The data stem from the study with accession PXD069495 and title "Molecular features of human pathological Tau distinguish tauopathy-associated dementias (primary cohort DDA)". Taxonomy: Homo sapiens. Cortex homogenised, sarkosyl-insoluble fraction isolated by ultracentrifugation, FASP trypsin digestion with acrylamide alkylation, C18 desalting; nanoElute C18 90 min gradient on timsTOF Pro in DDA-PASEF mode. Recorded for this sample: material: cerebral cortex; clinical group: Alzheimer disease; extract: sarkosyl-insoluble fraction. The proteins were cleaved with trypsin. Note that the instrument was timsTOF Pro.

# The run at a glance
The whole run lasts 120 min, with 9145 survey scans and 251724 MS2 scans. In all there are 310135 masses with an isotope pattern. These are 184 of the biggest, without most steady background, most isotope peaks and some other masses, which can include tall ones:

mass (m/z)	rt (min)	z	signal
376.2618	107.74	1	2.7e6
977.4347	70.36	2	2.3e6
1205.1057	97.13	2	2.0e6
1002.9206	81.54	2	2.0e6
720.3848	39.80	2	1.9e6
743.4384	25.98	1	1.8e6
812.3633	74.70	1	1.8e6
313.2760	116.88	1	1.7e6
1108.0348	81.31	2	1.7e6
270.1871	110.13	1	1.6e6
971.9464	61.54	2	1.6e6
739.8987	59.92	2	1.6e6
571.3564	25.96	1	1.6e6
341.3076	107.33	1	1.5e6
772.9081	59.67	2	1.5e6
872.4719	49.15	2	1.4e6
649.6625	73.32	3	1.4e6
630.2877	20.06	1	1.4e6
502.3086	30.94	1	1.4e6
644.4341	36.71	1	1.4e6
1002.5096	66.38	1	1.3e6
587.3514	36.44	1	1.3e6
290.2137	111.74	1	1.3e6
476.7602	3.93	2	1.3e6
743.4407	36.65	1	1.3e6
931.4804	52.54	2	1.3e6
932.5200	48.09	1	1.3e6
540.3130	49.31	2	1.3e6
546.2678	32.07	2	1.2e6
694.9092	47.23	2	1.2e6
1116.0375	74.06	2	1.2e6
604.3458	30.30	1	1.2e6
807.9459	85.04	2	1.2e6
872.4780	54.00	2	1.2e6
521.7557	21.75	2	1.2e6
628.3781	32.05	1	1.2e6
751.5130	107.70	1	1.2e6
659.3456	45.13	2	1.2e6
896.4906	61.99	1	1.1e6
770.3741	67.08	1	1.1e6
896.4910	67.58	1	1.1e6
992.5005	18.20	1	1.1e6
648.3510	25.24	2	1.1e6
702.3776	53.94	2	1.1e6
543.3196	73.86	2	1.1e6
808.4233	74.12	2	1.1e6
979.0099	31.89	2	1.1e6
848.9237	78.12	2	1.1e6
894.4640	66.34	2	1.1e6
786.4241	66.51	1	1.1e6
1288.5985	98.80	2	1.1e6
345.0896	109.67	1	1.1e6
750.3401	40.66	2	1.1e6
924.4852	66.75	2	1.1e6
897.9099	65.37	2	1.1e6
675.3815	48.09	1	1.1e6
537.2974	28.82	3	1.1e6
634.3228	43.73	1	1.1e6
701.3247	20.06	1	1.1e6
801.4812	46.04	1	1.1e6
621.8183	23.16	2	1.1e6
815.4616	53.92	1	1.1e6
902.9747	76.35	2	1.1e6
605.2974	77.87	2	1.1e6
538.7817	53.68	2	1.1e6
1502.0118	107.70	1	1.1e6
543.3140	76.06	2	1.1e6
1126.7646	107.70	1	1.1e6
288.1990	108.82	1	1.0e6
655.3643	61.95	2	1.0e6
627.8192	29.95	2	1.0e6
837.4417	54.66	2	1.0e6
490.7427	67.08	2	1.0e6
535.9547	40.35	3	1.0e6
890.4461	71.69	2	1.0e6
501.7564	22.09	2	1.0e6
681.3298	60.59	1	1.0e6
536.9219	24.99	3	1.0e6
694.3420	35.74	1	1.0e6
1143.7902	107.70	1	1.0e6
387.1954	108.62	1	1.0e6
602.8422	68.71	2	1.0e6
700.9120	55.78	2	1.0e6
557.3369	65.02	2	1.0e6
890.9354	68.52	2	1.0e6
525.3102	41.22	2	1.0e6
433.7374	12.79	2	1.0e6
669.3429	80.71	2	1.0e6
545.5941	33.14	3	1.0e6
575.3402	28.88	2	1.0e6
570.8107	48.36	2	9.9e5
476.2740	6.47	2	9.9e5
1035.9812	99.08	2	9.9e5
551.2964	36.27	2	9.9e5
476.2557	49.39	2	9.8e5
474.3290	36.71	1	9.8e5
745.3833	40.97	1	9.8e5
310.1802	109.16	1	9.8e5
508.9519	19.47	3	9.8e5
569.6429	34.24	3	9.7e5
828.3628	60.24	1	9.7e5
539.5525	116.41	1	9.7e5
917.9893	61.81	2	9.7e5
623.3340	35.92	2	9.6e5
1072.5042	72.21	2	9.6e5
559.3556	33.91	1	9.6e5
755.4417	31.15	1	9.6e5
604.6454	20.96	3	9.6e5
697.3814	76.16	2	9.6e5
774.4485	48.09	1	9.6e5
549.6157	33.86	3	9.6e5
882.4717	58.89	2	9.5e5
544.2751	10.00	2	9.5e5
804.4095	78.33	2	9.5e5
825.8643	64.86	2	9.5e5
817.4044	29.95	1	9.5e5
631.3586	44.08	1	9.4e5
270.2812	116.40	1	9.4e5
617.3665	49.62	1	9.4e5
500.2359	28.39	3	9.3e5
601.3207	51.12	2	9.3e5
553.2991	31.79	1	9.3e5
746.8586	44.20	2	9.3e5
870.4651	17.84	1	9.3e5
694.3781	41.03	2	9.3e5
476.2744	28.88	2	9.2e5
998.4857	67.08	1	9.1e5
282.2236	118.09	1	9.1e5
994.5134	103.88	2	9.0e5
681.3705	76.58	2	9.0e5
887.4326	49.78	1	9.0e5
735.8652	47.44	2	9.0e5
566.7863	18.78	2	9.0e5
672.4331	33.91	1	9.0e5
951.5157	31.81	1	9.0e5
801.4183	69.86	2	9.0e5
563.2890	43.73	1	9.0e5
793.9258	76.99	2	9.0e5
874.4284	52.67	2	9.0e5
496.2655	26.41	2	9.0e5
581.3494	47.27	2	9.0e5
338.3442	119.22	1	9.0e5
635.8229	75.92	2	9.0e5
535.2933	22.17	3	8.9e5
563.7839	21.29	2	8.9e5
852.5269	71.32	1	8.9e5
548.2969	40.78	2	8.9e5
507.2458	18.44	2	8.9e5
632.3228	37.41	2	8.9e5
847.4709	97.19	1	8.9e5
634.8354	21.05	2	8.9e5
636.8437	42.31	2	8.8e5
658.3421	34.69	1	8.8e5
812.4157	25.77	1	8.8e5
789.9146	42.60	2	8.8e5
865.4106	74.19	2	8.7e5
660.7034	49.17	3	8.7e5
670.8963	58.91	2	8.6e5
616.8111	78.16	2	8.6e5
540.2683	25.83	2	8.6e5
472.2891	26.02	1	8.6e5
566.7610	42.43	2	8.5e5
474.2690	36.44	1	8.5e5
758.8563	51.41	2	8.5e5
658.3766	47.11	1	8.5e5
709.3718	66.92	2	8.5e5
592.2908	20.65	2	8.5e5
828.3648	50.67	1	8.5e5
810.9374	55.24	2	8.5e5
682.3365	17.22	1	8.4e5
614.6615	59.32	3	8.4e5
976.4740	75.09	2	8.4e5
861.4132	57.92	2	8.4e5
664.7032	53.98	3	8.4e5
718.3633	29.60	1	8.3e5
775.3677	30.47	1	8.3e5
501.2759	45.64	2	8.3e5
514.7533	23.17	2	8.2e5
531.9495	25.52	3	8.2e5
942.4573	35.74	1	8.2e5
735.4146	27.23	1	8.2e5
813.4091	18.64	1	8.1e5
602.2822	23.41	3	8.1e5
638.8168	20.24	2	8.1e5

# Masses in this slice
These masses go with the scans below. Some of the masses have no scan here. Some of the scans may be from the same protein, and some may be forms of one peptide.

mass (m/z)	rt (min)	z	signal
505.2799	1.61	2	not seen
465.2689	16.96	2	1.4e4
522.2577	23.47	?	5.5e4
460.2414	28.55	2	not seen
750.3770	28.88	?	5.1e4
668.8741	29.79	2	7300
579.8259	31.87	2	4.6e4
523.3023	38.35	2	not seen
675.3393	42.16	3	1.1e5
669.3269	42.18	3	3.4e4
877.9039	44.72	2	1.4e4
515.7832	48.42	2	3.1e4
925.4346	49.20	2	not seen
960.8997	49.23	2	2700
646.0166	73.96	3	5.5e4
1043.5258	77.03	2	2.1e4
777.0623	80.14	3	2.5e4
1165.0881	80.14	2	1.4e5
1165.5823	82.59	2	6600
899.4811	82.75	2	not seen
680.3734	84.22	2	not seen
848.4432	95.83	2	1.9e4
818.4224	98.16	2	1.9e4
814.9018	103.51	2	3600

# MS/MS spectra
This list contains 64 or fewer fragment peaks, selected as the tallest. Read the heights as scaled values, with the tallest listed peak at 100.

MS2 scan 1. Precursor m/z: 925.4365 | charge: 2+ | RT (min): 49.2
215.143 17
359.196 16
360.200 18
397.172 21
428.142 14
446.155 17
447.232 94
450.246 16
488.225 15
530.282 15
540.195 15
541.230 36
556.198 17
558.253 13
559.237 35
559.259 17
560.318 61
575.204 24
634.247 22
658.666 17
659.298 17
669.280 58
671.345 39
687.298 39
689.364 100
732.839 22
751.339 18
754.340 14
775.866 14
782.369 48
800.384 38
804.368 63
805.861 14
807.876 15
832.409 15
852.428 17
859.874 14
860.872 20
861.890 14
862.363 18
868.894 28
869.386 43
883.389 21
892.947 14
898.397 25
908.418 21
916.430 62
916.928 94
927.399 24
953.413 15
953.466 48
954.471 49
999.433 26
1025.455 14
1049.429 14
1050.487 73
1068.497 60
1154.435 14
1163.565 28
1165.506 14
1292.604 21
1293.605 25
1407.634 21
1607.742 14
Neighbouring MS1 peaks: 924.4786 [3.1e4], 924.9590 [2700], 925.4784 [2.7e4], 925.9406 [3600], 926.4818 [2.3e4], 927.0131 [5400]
Assignments: no ion series assigned
Sequence: not identified

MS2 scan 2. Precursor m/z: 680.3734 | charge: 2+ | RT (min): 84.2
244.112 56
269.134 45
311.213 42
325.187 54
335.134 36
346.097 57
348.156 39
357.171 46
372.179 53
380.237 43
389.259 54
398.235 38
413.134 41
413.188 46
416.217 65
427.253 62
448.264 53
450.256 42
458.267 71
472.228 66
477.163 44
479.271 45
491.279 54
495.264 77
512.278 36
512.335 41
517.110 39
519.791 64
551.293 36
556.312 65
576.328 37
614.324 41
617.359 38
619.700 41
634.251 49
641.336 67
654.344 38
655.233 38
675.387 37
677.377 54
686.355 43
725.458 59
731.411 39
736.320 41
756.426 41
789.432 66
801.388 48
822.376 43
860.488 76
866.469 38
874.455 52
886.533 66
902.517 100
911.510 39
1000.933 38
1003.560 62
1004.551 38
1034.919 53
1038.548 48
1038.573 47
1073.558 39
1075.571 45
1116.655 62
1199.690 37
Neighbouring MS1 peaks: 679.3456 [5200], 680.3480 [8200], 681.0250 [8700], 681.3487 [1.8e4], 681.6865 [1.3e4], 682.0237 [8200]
Assignments: 902.517 = y8, 789.432 = y7, 1003.560 = y9, 1116.655 = y10, 244.112 = b2, 448.264 = y4, 675.387 = y6
Sequence: GWLTINNIGIMK, probability 90%

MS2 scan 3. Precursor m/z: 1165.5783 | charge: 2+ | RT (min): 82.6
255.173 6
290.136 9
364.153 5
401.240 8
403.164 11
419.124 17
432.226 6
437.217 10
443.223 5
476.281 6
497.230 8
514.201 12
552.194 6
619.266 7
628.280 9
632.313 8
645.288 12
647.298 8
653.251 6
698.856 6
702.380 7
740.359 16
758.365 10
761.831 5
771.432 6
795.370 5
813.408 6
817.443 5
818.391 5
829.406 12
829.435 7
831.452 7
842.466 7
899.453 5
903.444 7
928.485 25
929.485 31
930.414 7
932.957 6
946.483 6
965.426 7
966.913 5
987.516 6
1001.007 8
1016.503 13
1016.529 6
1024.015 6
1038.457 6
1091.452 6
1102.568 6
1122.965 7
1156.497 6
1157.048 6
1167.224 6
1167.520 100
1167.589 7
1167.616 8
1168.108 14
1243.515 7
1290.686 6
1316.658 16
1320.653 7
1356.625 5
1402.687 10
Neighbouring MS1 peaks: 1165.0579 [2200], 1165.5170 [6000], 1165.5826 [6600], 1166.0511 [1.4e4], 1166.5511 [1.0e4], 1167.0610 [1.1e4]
Assignments: 928.485 = b8, 419.124 = b3, 740.359 = b6-H2O, 1016.503 = y10-NH3, 645.288 = b5, 829.406 = b7, 514.201 = b4-H2O, 403.164 = int N[+0.9840]C[+71.0371]L, 1402.687 = y14, 758.365 = b6, 831.452 = y8, 946.483 = y9, 1157.048 = precursor-NH3^2
Sequence: EN[+0.9840]C[+71.0371]LILAVSPANSDLANSDALK, probability 75%

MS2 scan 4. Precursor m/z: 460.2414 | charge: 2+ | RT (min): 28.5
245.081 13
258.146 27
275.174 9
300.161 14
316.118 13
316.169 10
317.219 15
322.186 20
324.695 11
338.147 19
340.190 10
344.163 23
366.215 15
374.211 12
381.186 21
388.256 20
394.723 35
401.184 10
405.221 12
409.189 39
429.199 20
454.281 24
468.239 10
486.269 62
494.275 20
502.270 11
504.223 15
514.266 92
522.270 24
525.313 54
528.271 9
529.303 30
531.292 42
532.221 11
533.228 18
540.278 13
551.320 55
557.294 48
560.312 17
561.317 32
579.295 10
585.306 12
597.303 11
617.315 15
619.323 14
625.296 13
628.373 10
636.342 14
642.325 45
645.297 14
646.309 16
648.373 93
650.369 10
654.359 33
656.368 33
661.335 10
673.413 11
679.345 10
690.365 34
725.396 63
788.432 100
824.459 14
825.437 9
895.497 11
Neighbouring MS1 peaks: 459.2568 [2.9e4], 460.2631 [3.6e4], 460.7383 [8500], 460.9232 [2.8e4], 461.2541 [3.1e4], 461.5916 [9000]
Assignments: 788.432 = y7, 648.373 = y5, 551.320 = y4, 394.723 = y7^2, 258.146 = y2-NH3, 344.163 = int T[-18.0106]PY, 388.256 = y3, 617.315 = a6, 645.297 = b6, 374.211 = int PYL, 532.221 = b5, 502.270 = int PYLQ, 324.695 = y5^2, 401.184 = int GT[-18.0106]PY, 275.174 = y2
Sequence: MGT[-18.0106]PYLQK, probability 90%

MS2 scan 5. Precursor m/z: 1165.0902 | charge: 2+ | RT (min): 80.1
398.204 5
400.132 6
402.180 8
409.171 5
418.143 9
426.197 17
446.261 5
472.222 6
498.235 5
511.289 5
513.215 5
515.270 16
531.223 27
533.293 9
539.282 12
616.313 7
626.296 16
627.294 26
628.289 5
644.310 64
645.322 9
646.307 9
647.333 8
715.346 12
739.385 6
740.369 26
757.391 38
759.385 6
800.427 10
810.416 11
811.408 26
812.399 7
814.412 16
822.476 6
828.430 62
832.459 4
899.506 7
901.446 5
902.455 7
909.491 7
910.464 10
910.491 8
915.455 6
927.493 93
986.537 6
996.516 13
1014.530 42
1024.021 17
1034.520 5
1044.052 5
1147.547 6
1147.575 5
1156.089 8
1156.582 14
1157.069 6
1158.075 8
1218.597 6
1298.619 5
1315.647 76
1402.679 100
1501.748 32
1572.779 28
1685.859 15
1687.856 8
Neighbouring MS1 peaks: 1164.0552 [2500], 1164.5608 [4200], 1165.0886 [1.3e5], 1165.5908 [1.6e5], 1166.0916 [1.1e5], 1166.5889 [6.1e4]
Assignments: 1402.679 = y14, 927.493 = b8, 1315.647 = y13, 644.310 = b5, 828.430 = b7, 1014.530 = b9, 757.391 = b6, 1501.748 = y15, 1572.779 = y16, 531.223 = b4, 811.408 = b7-NH3, 740.369 = b6-NH3, 626.296 = b5-H2O, 1685.859 = y17, 1156.582 = precursor-NH3^2, 996.516 = b9-H2O, 810.416 = b7-H2O, 910.464 = b8-NH3, 418.143 = b3, 533.293 = y5, 647.333 = y6, 402.180 = int NC[+71.0371]L, 1156.089 = precursor-H2O^2, 616.313 = a5, 899.506 = a8, 909.491 = b8-H2O, 739.385 = b6-H2O, 986.537 = a9, 1218.597 = y12, 400.132 = b3-H2O, 513.215 = b4-H2O, 446.261 = y4, 1298.619 = y13-NH3
Sequence: ENC[+71.0371]LILAVSPANSDLANSDALK, probability 99%

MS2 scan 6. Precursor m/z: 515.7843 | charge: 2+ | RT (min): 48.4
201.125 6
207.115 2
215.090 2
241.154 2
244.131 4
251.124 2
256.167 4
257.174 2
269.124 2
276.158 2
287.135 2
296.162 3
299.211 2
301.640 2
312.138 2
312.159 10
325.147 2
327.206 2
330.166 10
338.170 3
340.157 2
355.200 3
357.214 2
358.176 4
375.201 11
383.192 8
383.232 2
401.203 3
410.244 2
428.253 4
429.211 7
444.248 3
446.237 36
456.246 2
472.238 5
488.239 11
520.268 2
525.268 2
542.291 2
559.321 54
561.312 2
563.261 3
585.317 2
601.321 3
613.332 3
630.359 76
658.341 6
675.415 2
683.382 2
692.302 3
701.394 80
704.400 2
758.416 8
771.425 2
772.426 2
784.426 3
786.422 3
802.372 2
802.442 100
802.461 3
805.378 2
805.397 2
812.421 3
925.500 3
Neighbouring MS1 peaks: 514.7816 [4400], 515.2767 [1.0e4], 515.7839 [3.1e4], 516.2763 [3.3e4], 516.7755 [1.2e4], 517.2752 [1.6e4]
Assignments: 802.442 = y8, 701.394 = y7, 630.359 = y6, 559.321 = y5, 446.237 = y4, 375.201 = y3, 330.166 = b3, 312.159 = b3-H2O, 383.192 = b4-H2O, 429.211 = y4-NH3, 201.125 = a2, 472.238 = b5, 244.131 = int TAA, 358.176 = y3-NH3, 256.167 = int AAL, 613.332 = y6-NH3, 401.203 = b4, 784.426 = y8-H2O, 444.248 = a5, 683.382 = y7-H2O, 287.135 = y2-NH3, 357.214 = int ITAA, 585.317 = b6, 542.291 = y5-NH3
Sequence: DITAALAAER, probability 99%

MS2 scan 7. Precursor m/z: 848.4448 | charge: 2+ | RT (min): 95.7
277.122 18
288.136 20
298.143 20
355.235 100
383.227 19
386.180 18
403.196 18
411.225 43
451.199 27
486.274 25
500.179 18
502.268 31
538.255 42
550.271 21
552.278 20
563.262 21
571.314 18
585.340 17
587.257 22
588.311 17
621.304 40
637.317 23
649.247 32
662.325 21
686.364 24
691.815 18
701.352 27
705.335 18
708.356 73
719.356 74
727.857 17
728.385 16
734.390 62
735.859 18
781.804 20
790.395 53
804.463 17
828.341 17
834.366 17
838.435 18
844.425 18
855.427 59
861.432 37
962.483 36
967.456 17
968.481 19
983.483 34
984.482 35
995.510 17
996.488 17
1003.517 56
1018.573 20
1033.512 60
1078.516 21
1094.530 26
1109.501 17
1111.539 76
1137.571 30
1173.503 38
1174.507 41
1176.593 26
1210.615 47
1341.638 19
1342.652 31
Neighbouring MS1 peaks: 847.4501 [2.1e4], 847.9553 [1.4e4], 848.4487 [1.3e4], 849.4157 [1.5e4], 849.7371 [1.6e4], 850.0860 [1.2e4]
Assignments: 355.235 = b3, 1111.539 = y9, 708.356 = y6, 855.427 = y7, 1210.615 = y10, 538.255 = y4, 984.482 = y8 13C, 983.483 = y8, 1342.652 = y11 13C, 1094.530 = y9-NH3, 486.274 = b4, 637.317 = y5, 662.325 = y11-H2O^2, 1341.638 = y11, 585.340 = b5
Sequence: LLQMVQQFAVDFEK, probability 99%

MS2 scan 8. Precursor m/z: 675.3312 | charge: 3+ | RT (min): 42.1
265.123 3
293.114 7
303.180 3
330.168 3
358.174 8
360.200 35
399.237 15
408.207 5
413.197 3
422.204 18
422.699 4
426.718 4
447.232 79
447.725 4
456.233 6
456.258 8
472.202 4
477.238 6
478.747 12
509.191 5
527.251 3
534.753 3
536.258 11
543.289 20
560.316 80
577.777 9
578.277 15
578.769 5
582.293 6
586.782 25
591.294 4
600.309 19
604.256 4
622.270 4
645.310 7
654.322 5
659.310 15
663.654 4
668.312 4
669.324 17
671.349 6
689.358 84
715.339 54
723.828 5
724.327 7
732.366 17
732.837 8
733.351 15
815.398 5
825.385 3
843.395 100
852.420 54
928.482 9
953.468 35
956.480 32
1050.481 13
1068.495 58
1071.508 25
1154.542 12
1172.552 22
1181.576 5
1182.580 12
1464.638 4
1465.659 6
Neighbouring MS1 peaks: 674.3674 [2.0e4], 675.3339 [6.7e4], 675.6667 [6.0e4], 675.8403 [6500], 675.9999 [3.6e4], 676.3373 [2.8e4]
Assignments: 843.395 = b8, 689.358 = y7, 560.316 = y6, 447.232 = y5, 1068.495 = y10, 852.420 = y8, 715.339 = b7, 953.468 = y9, 360.200 = y4, 956.480 = b9, 586.782 = b11^2, 1071.508 = b10, 1172.552 = b11, 543.289 = b5, 600.309 = b6, 422.204 = b8^2, 669.324 = precursor-H2O^3, 578.277 = b11-NH3^2, 399.237 = b3, 659.310 = b12-H2O^2, 1050.481 = y10-H2O, 478.747 = b9^2, 1154.542 = b11-H2O, 536.258 = b10^2, 577.777 = b11-H2O^2, 928.482 = a9, 732.837 = b13^2, 358.174 = b7^2, 456.258 = b4, 293.114 = int YE, 724.327 = b13-NH3^2, 671.349 = y7-H2O, 582.293 = b6-H2O, 477.238 = y9^2, 815.398 = a8, 723.828 = b13-H2O^2, 509.191 = int DTYE, 1181.576 = y11, 426.718 = y8^2, 668.312 = b12^2, 472.202 = int DQID, 591.294 = y11^2, 303.180 = y3, 825.385 = b8-H2O, 413.197 = b8-H2O^2, 330.168 = int IDT, 527.251 = b10-H2O^2, 534.753 = y10^2
Sequence: RIEGSGDQIDTYELSGGAR, probability 99%

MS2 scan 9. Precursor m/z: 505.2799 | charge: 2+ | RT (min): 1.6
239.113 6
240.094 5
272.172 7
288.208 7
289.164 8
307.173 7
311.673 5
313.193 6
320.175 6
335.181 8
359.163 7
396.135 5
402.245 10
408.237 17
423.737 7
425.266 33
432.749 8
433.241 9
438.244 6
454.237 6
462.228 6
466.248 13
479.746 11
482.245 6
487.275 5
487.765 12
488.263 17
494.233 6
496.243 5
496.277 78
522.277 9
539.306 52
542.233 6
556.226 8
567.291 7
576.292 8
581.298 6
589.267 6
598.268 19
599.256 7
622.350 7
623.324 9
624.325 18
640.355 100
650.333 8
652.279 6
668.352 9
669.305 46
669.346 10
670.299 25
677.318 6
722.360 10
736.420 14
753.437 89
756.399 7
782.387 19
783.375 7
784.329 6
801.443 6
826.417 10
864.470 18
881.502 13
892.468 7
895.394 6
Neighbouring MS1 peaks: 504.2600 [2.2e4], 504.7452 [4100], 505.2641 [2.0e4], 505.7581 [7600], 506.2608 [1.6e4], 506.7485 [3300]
Assignments: 640.355 = y5, 753.437 = y6, 496.277 = precursor-H2O^2, 539.306 = y4, 425.266 = y3, 864.470 = y7-NH3, 408.237 = y3-NH3, 736.420 = y6-NH3, 881.502 = y7, 722.360 = b6, 522.277 = y4-NH3, 623.324 = y5-NH3, 622.350 = y5-H2O, 567.291 = b5-H2O, 288.208 = y2, 454.237 = b4-NH3, 239.113 = b2-H2O, 240.094 = b2-NH3, 311.673 = y5-H2O^2
Sequence: QQLTNHIR, probability 99%

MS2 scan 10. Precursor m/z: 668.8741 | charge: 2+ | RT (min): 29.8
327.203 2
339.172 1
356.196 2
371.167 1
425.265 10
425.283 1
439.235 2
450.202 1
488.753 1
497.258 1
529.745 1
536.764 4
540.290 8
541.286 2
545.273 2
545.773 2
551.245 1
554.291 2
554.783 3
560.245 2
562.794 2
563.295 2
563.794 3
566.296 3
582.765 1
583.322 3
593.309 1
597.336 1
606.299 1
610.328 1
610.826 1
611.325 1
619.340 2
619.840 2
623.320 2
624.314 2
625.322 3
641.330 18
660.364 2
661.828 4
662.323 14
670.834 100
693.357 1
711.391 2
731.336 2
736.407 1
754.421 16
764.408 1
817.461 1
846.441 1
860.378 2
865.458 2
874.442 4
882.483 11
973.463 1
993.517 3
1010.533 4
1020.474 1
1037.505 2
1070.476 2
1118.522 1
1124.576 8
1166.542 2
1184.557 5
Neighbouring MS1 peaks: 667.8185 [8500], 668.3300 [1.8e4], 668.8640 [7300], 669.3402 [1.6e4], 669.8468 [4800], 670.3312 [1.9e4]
Assignments: 641.330 = y5, 754.421 = y6, 882.483 = y7, 425.265 = y3, 540.290 = y4, 1124.576 = y9, 1010.533 = y8, 993.517 = y8-NH3, 583.322 = b5, 566.296 = b5-NH3, 327.203 = b3, 554.291 = y9-NH3^2, 563.295 = y9^2 13C, 619.840 = y10^2 13C, 624.314 = y5-NH3, 619.340 = y10^2, 562.794 = y9^2, 356.196 = int LNQ, 660.364 = precursor-NH3^2, 865.458 = y7-NH3, 623.320 = y5-H2O, 610.826 = y10-NH3^2, 611.325 = y10-NH3^2 13C, 497.258 = y8-NH3^2, 371.167 = int NQQ, 610.328 = y10-H2O^2, 736.407 = y6-H2O
Sequence: VLNQQLTN[+0.9840]HIR, probability 99%

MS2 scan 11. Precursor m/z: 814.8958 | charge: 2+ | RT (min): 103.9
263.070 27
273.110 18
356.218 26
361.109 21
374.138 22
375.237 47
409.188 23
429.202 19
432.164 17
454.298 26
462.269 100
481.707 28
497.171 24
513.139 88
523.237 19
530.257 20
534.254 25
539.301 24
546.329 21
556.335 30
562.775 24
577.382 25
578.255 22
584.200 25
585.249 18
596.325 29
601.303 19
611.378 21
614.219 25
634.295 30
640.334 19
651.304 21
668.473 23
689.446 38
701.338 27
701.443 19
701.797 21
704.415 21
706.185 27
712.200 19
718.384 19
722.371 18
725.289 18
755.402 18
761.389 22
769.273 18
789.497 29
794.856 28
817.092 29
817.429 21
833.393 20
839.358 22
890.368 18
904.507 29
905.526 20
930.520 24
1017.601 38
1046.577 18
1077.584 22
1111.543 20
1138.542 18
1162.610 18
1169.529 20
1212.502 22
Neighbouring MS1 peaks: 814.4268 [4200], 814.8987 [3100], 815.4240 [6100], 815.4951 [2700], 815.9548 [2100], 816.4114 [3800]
Assignments: 462.269 = y4, 513.139 = b4, 375.237 = y3, 1017.601 = y9, 904.507 = y8, 725.289 = b6
Sequence: C[+47.9847]VDM[+15.9949]VISELISTVR, probability 40%

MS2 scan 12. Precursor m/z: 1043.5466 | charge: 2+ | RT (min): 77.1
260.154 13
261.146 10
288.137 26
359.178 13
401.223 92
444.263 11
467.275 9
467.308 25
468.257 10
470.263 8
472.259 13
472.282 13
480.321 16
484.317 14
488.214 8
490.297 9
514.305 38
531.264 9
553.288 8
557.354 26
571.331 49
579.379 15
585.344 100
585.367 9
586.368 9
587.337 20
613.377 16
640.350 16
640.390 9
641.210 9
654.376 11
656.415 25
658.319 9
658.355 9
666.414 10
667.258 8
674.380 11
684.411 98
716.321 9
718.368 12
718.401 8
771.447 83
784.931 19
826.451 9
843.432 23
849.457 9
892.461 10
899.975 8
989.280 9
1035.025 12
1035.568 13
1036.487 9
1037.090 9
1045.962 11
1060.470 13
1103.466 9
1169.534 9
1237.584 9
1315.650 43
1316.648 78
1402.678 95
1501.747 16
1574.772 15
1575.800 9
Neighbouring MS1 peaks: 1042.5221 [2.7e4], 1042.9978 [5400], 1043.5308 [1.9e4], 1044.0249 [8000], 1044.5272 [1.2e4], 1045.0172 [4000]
Relative to scan 5, this peptide measures about 243.09 Da lighter. The peaks in common include that scan's y13, y14 and y15. Moved by the same mass: scan 5's b4 to 288.137 (b2 here), b5 to 401.223 (b3 here), b6 to 514.305 (b4 here), b7 to 585.344 (b5 here), b8 to 684.411 (b6 here).
Assignments: 585.344 = b5, 684.411 = b6, 1402.678 = y14, 401.223 = b3, 771.447 = b7, 1315.650 = y13, 514.305 = b4, 288.137 = b2, 656.415 = a6, 843.432 = y17^2, 1501.747 = y15, 1035.568 = b10-H2O, 718.368 = y7, 1035.025 = precursor-NH3^2, 658.319 = y13^2, 899.975 = y18^2
Sequence: C[+71.0371]LILAVSPANSDLANSDALK, probability 90%

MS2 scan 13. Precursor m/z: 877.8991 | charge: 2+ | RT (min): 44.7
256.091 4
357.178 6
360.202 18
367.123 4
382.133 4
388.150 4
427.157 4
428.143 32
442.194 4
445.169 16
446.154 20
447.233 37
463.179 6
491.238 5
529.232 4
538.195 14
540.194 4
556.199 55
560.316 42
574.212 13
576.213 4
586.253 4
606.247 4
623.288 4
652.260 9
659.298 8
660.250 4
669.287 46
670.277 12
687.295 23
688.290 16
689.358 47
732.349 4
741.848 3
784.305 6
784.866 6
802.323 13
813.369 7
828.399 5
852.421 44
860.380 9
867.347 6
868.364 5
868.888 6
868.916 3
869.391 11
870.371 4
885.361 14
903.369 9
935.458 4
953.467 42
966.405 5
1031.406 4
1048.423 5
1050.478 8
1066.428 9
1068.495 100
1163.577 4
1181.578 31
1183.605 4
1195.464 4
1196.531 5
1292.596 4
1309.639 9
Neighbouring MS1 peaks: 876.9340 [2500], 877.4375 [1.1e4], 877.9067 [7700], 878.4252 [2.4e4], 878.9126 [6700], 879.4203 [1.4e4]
Compared with scan 8, this peptide measures about 269.19 Da lighter. Recurring here: scan 8's y4, y5, y6, y7, y8, y9, y10 and y11. Shifted by that mass: that scan's b7 to 446.154 (b5 here), b8 to 574.212 (b6 here), b9 to 687.295 (b7 here), b10 to 802.323 (b8 here), b11 to 903.369 (b9 here).
Assignments: 1068.495 = y10, 556.199 = b6-H2O, 689.358 = y7, 669.287 = b7-H2O, 852.421 = y8, 560.316 = y6, 953.467 = y9, 447.233 = y5, 428.143 = b5-H2O, 1181.578 = y11, 687.295 = b7, 446.154 = b5, 360.202 = y4, 885.361 = b9-H2O, 802.323 = b8, 574.212 = b6, 670.277 = b7-NH3, 869.391 = precursor-NH3^2, 1309.639 = y12, 903.369 = b9, 1066.428 = b10, 659.298 = a7, 1050.478 = y10-H2O, 813.369 = y16^2, 784.866 = y15^2, 868.888 = precursor-H2O^2, 784.305 = b8-H2O, 357.178 = int DQI, 1048.423 = b10-H2O, 388.150 = int SGDQ, 1292.596 = y12-NH3, 935.458 = y9-H2O, 732.349 = y14-H2O^2, 1163.577 = y11-H2O, 256.091 = b3-H2O, 1195.464 = b11
Sequence: EGSGDQIDTYELSGGAR, probability 99%

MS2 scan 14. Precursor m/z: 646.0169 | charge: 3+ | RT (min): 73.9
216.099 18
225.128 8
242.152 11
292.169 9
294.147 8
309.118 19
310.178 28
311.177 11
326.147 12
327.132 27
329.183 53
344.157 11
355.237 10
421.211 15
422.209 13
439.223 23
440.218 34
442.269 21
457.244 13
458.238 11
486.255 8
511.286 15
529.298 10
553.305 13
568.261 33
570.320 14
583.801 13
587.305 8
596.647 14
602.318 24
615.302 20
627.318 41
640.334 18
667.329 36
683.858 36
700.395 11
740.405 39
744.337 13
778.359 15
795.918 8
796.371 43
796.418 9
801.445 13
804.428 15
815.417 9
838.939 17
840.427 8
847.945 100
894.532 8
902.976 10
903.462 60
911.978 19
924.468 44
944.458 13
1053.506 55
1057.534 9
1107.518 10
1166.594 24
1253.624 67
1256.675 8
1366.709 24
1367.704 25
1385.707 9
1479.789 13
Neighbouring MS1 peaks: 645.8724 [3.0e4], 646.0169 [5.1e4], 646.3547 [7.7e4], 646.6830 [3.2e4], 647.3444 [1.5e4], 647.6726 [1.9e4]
Assignments: 847.945 = y14^2, 1253.624 = y10, 903.462 = y15-NH3^2, 1053.506 = y8, 329.183 = b3, 924.468 = y7, 796.371 = y6, 627.318 = y10^2, 740.405 = y12^2, 683.858 = y11^2, 667.329 = y5, 440.218 = b4-NH3, 568.261 = y4, 310.178 = y2, 1367.704 = y11 13C, 1166.594 = y9, 1366.709 = y11, 439.223 = y3, 442.269 = int SQLL, 911.978 = y15^2, 216.099 = int QS, 640.334 = precursor-NH3^3, 838.939 = y14-H2O^2, 778.359 = y6-H2O, 804.428 = y13^2, 421.211 = y3-H2O, 570.320 = b5, 457.244 = b4, 553.305 = b5-NH3, 1479.789 = y12, 583.801 = y9^2, 326.147 = int QSQ-H2O, 344.157 = int QSQ, 242.152 = b2, 902.976 = y15-H2O^2, 355.237 = int QLL, 796.418 = y13-NH3^2 13C, 486.255 = int EKEV, 795.918 = y13-NH3^2
Sequence: LQSQLLSLEKEVEEYK, probability 50% or LQSQLLSIEKEVEEYK, probability 50%
Leucine and isoleucine cannot be told apart here.

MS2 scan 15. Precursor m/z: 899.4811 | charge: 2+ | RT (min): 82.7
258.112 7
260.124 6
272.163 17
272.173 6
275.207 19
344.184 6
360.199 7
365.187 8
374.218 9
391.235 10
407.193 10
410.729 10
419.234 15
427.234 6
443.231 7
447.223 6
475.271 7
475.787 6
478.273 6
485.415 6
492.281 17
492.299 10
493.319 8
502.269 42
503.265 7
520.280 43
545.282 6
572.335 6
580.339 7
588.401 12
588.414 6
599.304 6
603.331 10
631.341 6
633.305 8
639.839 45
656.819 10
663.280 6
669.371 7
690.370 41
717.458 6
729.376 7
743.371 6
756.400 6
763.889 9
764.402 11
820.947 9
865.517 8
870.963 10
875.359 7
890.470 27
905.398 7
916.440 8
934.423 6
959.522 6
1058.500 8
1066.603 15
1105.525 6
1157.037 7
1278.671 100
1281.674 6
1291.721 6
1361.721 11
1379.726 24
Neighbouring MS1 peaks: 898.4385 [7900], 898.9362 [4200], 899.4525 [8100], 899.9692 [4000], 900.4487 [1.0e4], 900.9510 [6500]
Assignments: 1278.671 = y11, 639.839 = y11^2, 520.280 = b5, 502.269 = b5-H2O, 690.370 = y12^2, 890.470 = precursor-H2O^2, 1379.726 = y12, 275.207 = y2, 272.163 = b3, 492.281 = a5, 1066.603 = y9, 419.234 = b4, 1361.721 = y12-H2O, 391.235 = a4, 763.889 = y13^2, 916.440 = b9-H2O, 588.414 = y5, 934.423 = b9, 631.341 = y11-NH3^2, 717.458 = y6, 344.184 = int ETI
Sequence: TGLFTPDMAFETIVKK, probability 99%

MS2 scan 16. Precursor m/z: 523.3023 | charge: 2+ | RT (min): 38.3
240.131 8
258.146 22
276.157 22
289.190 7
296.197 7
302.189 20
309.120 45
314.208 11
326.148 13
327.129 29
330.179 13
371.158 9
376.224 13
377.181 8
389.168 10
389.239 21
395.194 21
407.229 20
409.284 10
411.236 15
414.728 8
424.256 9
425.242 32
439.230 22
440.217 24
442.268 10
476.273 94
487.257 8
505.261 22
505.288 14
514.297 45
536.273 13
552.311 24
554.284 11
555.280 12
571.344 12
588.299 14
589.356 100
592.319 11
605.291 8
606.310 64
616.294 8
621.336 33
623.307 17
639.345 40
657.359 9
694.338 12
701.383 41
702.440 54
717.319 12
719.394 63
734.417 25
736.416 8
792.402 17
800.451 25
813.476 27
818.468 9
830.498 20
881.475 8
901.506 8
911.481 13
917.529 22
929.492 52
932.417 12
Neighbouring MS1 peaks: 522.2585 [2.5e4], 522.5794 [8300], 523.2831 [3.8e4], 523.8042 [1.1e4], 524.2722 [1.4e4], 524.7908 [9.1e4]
Assignments: 589.356 = y5, 476.273 = y4, 702.440 = y6, 514.297 = precursor-H2O^2, 639.345 = b6-H2O, 327.129 = b3-NH3, 813.476 = y7-NH3, 552.311 = b5-H2O, 440.217 = b4-NH3, 276.157 = y2, 917.529 = y8, 258.146 = y2-H2O, 439.230 = b4-H2O, 389.239 = y3, 830.498 = y7, 326.148 = b3-H2O, 571.344 = y5-H2O, 314.208 = int LLS, 442.268 = int SQLL, 657.359 = b6, 881.475 = b8-H2O, 296.197 = int LLS-H2O
Sequence: QSQLLSLEK, probability 50% or QSQLLSIEK, probability 50%
Leucine and isoleucine cannot be told apart here.

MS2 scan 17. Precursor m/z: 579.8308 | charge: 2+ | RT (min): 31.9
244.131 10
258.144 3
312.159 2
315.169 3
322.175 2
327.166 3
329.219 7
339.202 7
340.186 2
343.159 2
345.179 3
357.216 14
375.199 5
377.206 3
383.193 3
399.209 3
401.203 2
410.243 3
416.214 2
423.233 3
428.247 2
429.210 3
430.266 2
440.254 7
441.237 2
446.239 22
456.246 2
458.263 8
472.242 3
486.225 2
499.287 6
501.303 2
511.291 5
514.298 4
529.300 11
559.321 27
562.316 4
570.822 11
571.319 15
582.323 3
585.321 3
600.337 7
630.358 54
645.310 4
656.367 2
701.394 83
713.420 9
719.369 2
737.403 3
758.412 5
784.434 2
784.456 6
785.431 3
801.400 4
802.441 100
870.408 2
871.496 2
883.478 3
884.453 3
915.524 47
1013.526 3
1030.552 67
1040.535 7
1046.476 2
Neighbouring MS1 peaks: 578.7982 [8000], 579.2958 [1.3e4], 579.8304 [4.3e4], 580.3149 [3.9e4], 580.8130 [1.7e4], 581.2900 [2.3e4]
Against scan 6, the neutral mass is about 128.09 Da heavier. The peaks in common include that scan's y3, y4, y5, y6, y7 and y8. Shifted by that mass: scan 6's b3 to 458.263 (b4 here), b4 to 529.300 (b5 here), b5 to 600.337 (b6 here), b6 to 713.420 (b7 here).
Assignments: 802.441 = y8, 701.394 = y7, 1030.552 = y10, 630.358 = y6, 915.524 = y9, 559.321 = y5, 446.239 = y4, 571.319 = precursor-NH3^2, 357.216 = b3, 570.822 = precursor-H2O^2, 529.300 = b5, 244.131 = b2, 713.420 = b7, 458.263 = b4, 440.254 = b4-H2O, 339.202 = b3-H2O, 329.219 = a3, 600.337 = b6, 784.456 = b8, 511.291 = b5-H2O, 375.199 = y3, 429.210 = y4-NH3, 582.323 = b6-H2O, 1013.526 = y10-NH3, 784.434 = y8-H2O, 340.186 = b3-NH3, 428.247 = b9^2, 401.203 = int DITA, 501.303 = a5, 441.237 = b4-NH3, 430.266 = a4
Sequence: KDITAALAAER, probability 99%

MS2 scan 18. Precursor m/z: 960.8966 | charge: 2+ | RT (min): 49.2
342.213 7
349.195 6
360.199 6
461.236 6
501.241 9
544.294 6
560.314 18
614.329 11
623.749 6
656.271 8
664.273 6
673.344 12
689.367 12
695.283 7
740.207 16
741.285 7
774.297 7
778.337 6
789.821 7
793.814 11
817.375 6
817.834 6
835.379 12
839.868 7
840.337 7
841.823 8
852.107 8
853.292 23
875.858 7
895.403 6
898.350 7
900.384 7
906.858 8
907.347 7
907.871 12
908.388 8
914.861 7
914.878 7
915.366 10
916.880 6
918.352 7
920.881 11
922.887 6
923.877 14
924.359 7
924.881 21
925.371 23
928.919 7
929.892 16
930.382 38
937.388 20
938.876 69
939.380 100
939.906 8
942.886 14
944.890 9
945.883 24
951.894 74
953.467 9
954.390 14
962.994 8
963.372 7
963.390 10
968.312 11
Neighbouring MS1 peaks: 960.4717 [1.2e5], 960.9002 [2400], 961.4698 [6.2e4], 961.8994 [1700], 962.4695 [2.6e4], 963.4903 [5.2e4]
Assignments: 951.894 = precursor-H2O^2, 853.292 = b8, 560.314 = y6, 740.207 = b7, 689.367 = y7, 968.312 = b9, 953.467 = y9, 360.199 = y4
Sequence: IEGSGDQIDTYELSGGAR and an iron(III) ion in place of three protons (+52.911 Da), position not fixed by the fragments, probability 40%

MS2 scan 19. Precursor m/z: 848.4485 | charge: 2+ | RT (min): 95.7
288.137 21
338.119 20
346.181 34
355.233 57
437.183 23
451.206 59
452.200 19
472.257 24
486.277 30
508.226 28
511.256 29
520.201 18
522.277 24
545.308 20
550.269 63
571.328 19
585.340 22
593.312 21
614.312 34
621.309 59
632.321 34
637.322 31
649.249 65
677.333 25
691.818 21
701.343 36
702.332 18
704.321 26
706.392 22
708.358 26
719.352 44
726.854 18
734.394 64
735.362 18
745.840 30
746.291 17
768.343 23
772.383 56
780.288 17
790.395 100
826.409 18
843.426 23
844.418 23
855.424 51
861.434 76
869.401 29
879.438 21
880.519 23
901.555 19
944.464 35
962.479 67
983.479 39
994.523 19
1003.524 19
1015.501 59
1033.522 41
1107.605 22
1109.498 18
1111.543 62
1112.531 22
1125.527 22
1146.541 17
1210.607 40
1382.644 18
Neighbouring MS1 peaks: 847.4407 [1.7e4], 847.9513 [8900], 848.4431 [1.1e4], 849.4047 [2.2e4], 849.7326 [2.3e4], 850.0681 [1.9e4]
Same precursor as scan 7 and at about the same time. Recurring here: scan 7's b4, b5, y5, y6, y7, y8, y9 and y10.
Assignments: 1111.543 = y9, 355.233 = b3, 855.424 = y7, 1210.607 = y10, 983.479 = y8, 637.322 = y5, 486.277 = b4, 708.358 = y6, 585.340 = b5, 726.854 = y12-NH3^2, 735.362 = y12^2
Sequence: LLQMVQQFAVDFEK, probability 99%

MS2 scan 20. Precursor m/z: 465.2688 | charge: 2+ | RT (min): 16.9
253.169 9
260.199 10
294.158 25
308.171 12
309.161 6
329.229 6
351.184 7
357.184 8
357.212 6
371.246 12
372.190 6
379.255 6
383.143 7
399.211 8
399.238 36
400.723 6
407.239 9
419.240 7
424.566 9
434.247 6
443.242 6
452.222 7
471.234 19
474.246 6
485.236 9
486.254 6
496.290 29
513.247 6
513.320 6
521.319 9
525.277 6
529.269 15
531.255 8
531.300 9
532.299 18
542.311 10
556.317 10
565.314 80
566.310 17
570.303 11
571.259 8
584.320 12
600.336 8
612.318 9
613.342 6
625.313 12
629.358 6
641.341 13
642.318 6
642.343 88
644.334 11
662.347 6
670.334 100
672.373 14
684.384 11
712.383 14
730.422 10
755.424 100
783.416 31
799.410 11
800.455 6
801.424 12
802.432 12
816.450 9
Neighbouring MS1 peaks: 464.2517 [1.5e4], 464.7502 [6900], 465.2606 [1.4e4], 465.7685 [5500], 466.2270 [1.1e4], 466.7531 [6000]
Assignments: 755.424 = a6, 670.334 = b5, 642.343 = y5-H2O, 399.238 = b3, 783.416 = b6, 496.290 = b4, 371.246 = a3, 799.410 = y6-NH3, 260.199 = y2, 253.169 = b2-NH3, 816.450 = y6, 531.300 = y4, 434.247 = y3
Sequence: IREPC[+71.0371]LK, probability 90%

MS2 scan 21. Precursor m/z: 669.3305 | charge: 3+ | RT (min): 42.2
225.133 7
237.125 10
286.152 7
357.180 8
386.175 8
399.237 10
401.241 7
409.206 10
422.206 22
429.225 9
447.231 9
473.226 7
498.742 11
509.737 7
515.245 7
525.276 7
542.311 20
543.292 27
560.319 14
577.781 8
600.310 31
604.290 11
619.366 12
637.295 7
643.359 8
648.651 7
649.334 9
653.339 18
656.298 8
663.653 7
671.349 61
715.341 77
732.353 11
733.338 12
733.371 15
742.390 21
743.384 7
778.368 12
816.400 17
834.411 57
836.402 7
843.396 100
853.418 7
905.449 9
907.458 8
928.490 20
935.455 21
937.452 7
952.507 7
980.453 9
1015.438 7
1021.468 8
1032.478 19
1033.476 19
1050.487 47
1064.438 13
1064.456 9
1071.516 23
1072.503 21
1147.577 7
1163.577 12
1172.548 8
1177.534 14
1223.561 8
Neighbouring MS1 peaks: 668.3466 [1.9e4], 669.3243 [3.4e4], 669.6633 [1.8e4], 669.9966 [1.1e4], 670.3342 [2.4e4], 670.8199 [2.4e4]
Assignments: no ion series assigned
Sequence: no peptide assigned

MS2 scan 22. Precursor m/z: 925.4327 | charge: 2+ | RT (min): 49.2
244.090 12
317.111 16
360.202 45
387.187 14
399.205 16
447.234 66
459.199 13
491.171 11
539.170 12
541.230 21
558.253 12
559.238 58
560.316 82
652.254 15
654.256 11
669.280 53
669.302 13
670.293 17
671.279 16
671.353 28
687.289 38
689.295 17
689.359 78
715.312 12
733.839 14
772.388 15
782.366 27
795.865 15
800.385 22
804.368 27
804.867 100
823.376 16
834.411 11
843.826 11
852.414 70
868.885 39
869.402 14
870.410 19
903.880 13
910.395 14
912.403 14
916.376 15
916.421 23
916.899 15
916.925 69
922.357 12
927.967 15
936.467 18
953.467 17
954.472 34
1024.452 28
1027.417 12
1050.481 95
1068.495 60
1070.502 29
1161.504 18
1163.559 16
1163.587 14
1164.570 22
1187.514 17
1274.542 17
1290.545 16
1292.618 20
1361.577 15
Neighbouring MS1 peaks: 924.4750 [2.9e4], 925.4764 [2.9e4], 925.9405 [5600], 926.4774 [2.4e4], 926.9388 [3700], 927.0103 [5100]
Compared with scan 13, this peptide measures about 95.07 Da heavier. Recurring here: that scan's y4, y5, y6, y7, y8 and y9. Shifted by that mass: that scan's b10 to 1161.504 (b11 here), b11 to 1290.545 (b12 here), y10 to 1163.559 (y11 here).
Assignments: 1050.481 = y10, 560.316 = y6, 689.359 = y7, 852.414 = y8, 916.925 = precursor-NH3^2, 447.234 = y5, 559.238 = b6, 669.280 = b7-H2O, 360.202 = y4, 868.885 = y17^2, 687.289 = b7, 671.353 = y7-H2O, 804.368 = y16^2, 782.366 = b8-H2O, 916.421 = precursor-H2O^2, 1164.570 = y11 13C, 800.385 = b8, 541.230 = b6-H2O, 1161.504 = b11, 953.467 = y9, 1290.545 = b12, 1163.559 = y11, 317.111 = int GSGD, 795.865 = y16-NH3^2, 387.187 = b4, 244.090 = int DQ, 834.411 = y8-H2O
Sequence: IEGSGDQID[-18.0106]TYELSGGAR, probability 60% or IEGSGD[-18.0106]QIDTYELSGGAR, probability 20%
The fragments leave the site open.

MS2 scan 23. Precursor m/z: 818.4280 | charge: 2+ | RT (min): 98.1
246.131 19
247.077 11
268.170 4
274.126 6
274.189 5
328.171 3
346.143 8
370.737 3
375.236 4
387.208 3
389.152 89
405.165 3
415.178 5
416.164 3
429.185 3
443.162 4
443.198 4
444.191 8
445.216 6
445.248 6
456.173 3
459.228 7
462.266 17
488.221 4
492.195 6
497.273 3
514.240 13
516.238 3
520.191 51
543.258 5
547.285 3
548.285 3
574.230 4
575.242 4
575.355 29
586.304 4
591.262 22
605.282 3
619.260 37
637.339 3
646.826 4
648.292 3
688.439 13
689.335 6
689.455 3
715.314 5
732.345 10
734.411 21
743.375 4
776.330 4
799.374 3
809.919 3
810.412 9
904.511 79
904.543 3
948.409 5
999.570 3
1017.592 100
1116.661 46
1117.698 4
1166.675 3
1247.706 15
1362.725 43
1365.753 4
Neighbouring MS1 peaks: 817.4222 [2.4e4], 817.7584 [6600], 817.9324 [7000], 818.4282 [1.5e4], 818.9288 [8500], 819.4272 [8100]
Assignments: 1017.592 = y9, 389.152 = b3, 904.511 = y8, 520.191 = b4, 1116.661 = y10, 1362.725 = y12, 619.260 = b5, 575.355 = y5, 591.262 = a5, 246.131 = a2, 462.266 = y4, 1247.706 = y11, 688.439 = y6, 247.077 = int DM, 732.345 = b6, 346.143 = int VDM, 459.228 = int DMVI, 445.248 = y4-NH3, 445.216 = int VDMV, 492.195 = a4, 274.126 = b2, 274.189 = y2, 948.409 = b8, 375.236 = y3, 999.570 = y9-H2O, 809.919 = precursor-NH3^2
Sequence: C[+71.0371]VDMVISELISTVR, probability 99%

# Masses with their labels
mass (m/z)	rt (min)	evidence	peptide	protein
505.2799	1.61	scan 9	QQLTNHIR	DNM1 (or a close relative)
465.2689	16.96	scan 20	IREPC[+71.0371]LK	DNM1
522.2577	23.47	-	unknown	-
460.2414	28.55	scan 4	MGT[-18.0106]PYLQK	DNM1
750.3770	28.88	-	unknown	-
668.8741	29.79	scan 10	VLNQQLTN[+0.9840]HIR	DNM1 (or a close relative)
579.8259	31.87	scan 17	KDITAALAAER	DNM1
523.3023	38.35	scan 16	QSQLLSLEK (I or L uncertain)	DNM1 (or a close relative)
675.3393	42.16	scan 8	RIEGSGDQIDTYELSGGAR	DNM1
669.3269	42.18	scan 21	unknown	-
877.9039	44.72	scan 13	EGSGDQIDTYELSGGAR	DNM1
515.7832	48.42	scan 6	DITAALAAER	DNM1
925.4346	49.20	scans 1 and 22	IEGSGDQID[-18.0106]TYELSGGAR (uncertain)	DNM1, if the peptide is right
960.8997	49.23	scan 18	IEGSGDQIDTYELSGGAR + an iron(III) ion in place of three protons (+52.911 Da) (site open) (only a guess)	DNM1, if the peptide is right
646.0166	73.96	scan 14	LQSQLLSLEKEVEEYK (I or L uncertain)	DNM1 (or a close relative)
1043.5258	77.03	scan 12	C[+71.0371]LILAVSPANSDLANSDALK	DNM1
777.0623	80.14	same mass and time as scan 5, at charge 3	ENC[+71.0371]LILAVSPANSDLANSDALK	DNM1
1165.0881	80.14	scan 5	ENC[+71.0371]LILAVSPANSDLANSDALK	DNM1
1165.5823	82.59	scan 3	EN[+0.9840]C[+71.0371]LILAVSPANSDLANSDALK (uncertain)	DNM1, if the peptide is right
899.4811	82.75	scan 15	TGLFTPDMAFETIVKK	DNM1
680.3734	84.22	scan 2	GWLTINNIGIMK	DNM1
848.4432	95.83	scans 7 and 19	LLQMVQQFAVDFEK	DNM1 (or a close relative)
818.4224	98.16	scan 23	C[+71.0371]VDMVISELISTVR	DNM1
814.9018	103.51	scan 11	C[+47.9847]VDM[+15.9949]VISELISTVR (only a guess)	DNM1, if the peptide is right

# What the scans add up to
- Scans 2, 4, 5, 6, 7, 8, 9, 10, 12, 13, 14, 15, 16, 17, 19, 20 and 23: 16 peptides of Dynamin-1 (DNM1, Q05193). These scans cover residues 167-188, 246-256, 272-290, 300-315, 329-361, 400-415, 420-440 and 524-535 of its 864 residues. 5 of the peptides could also come from a close relative. Scans 3, 11, 18 and 22 may belong here too.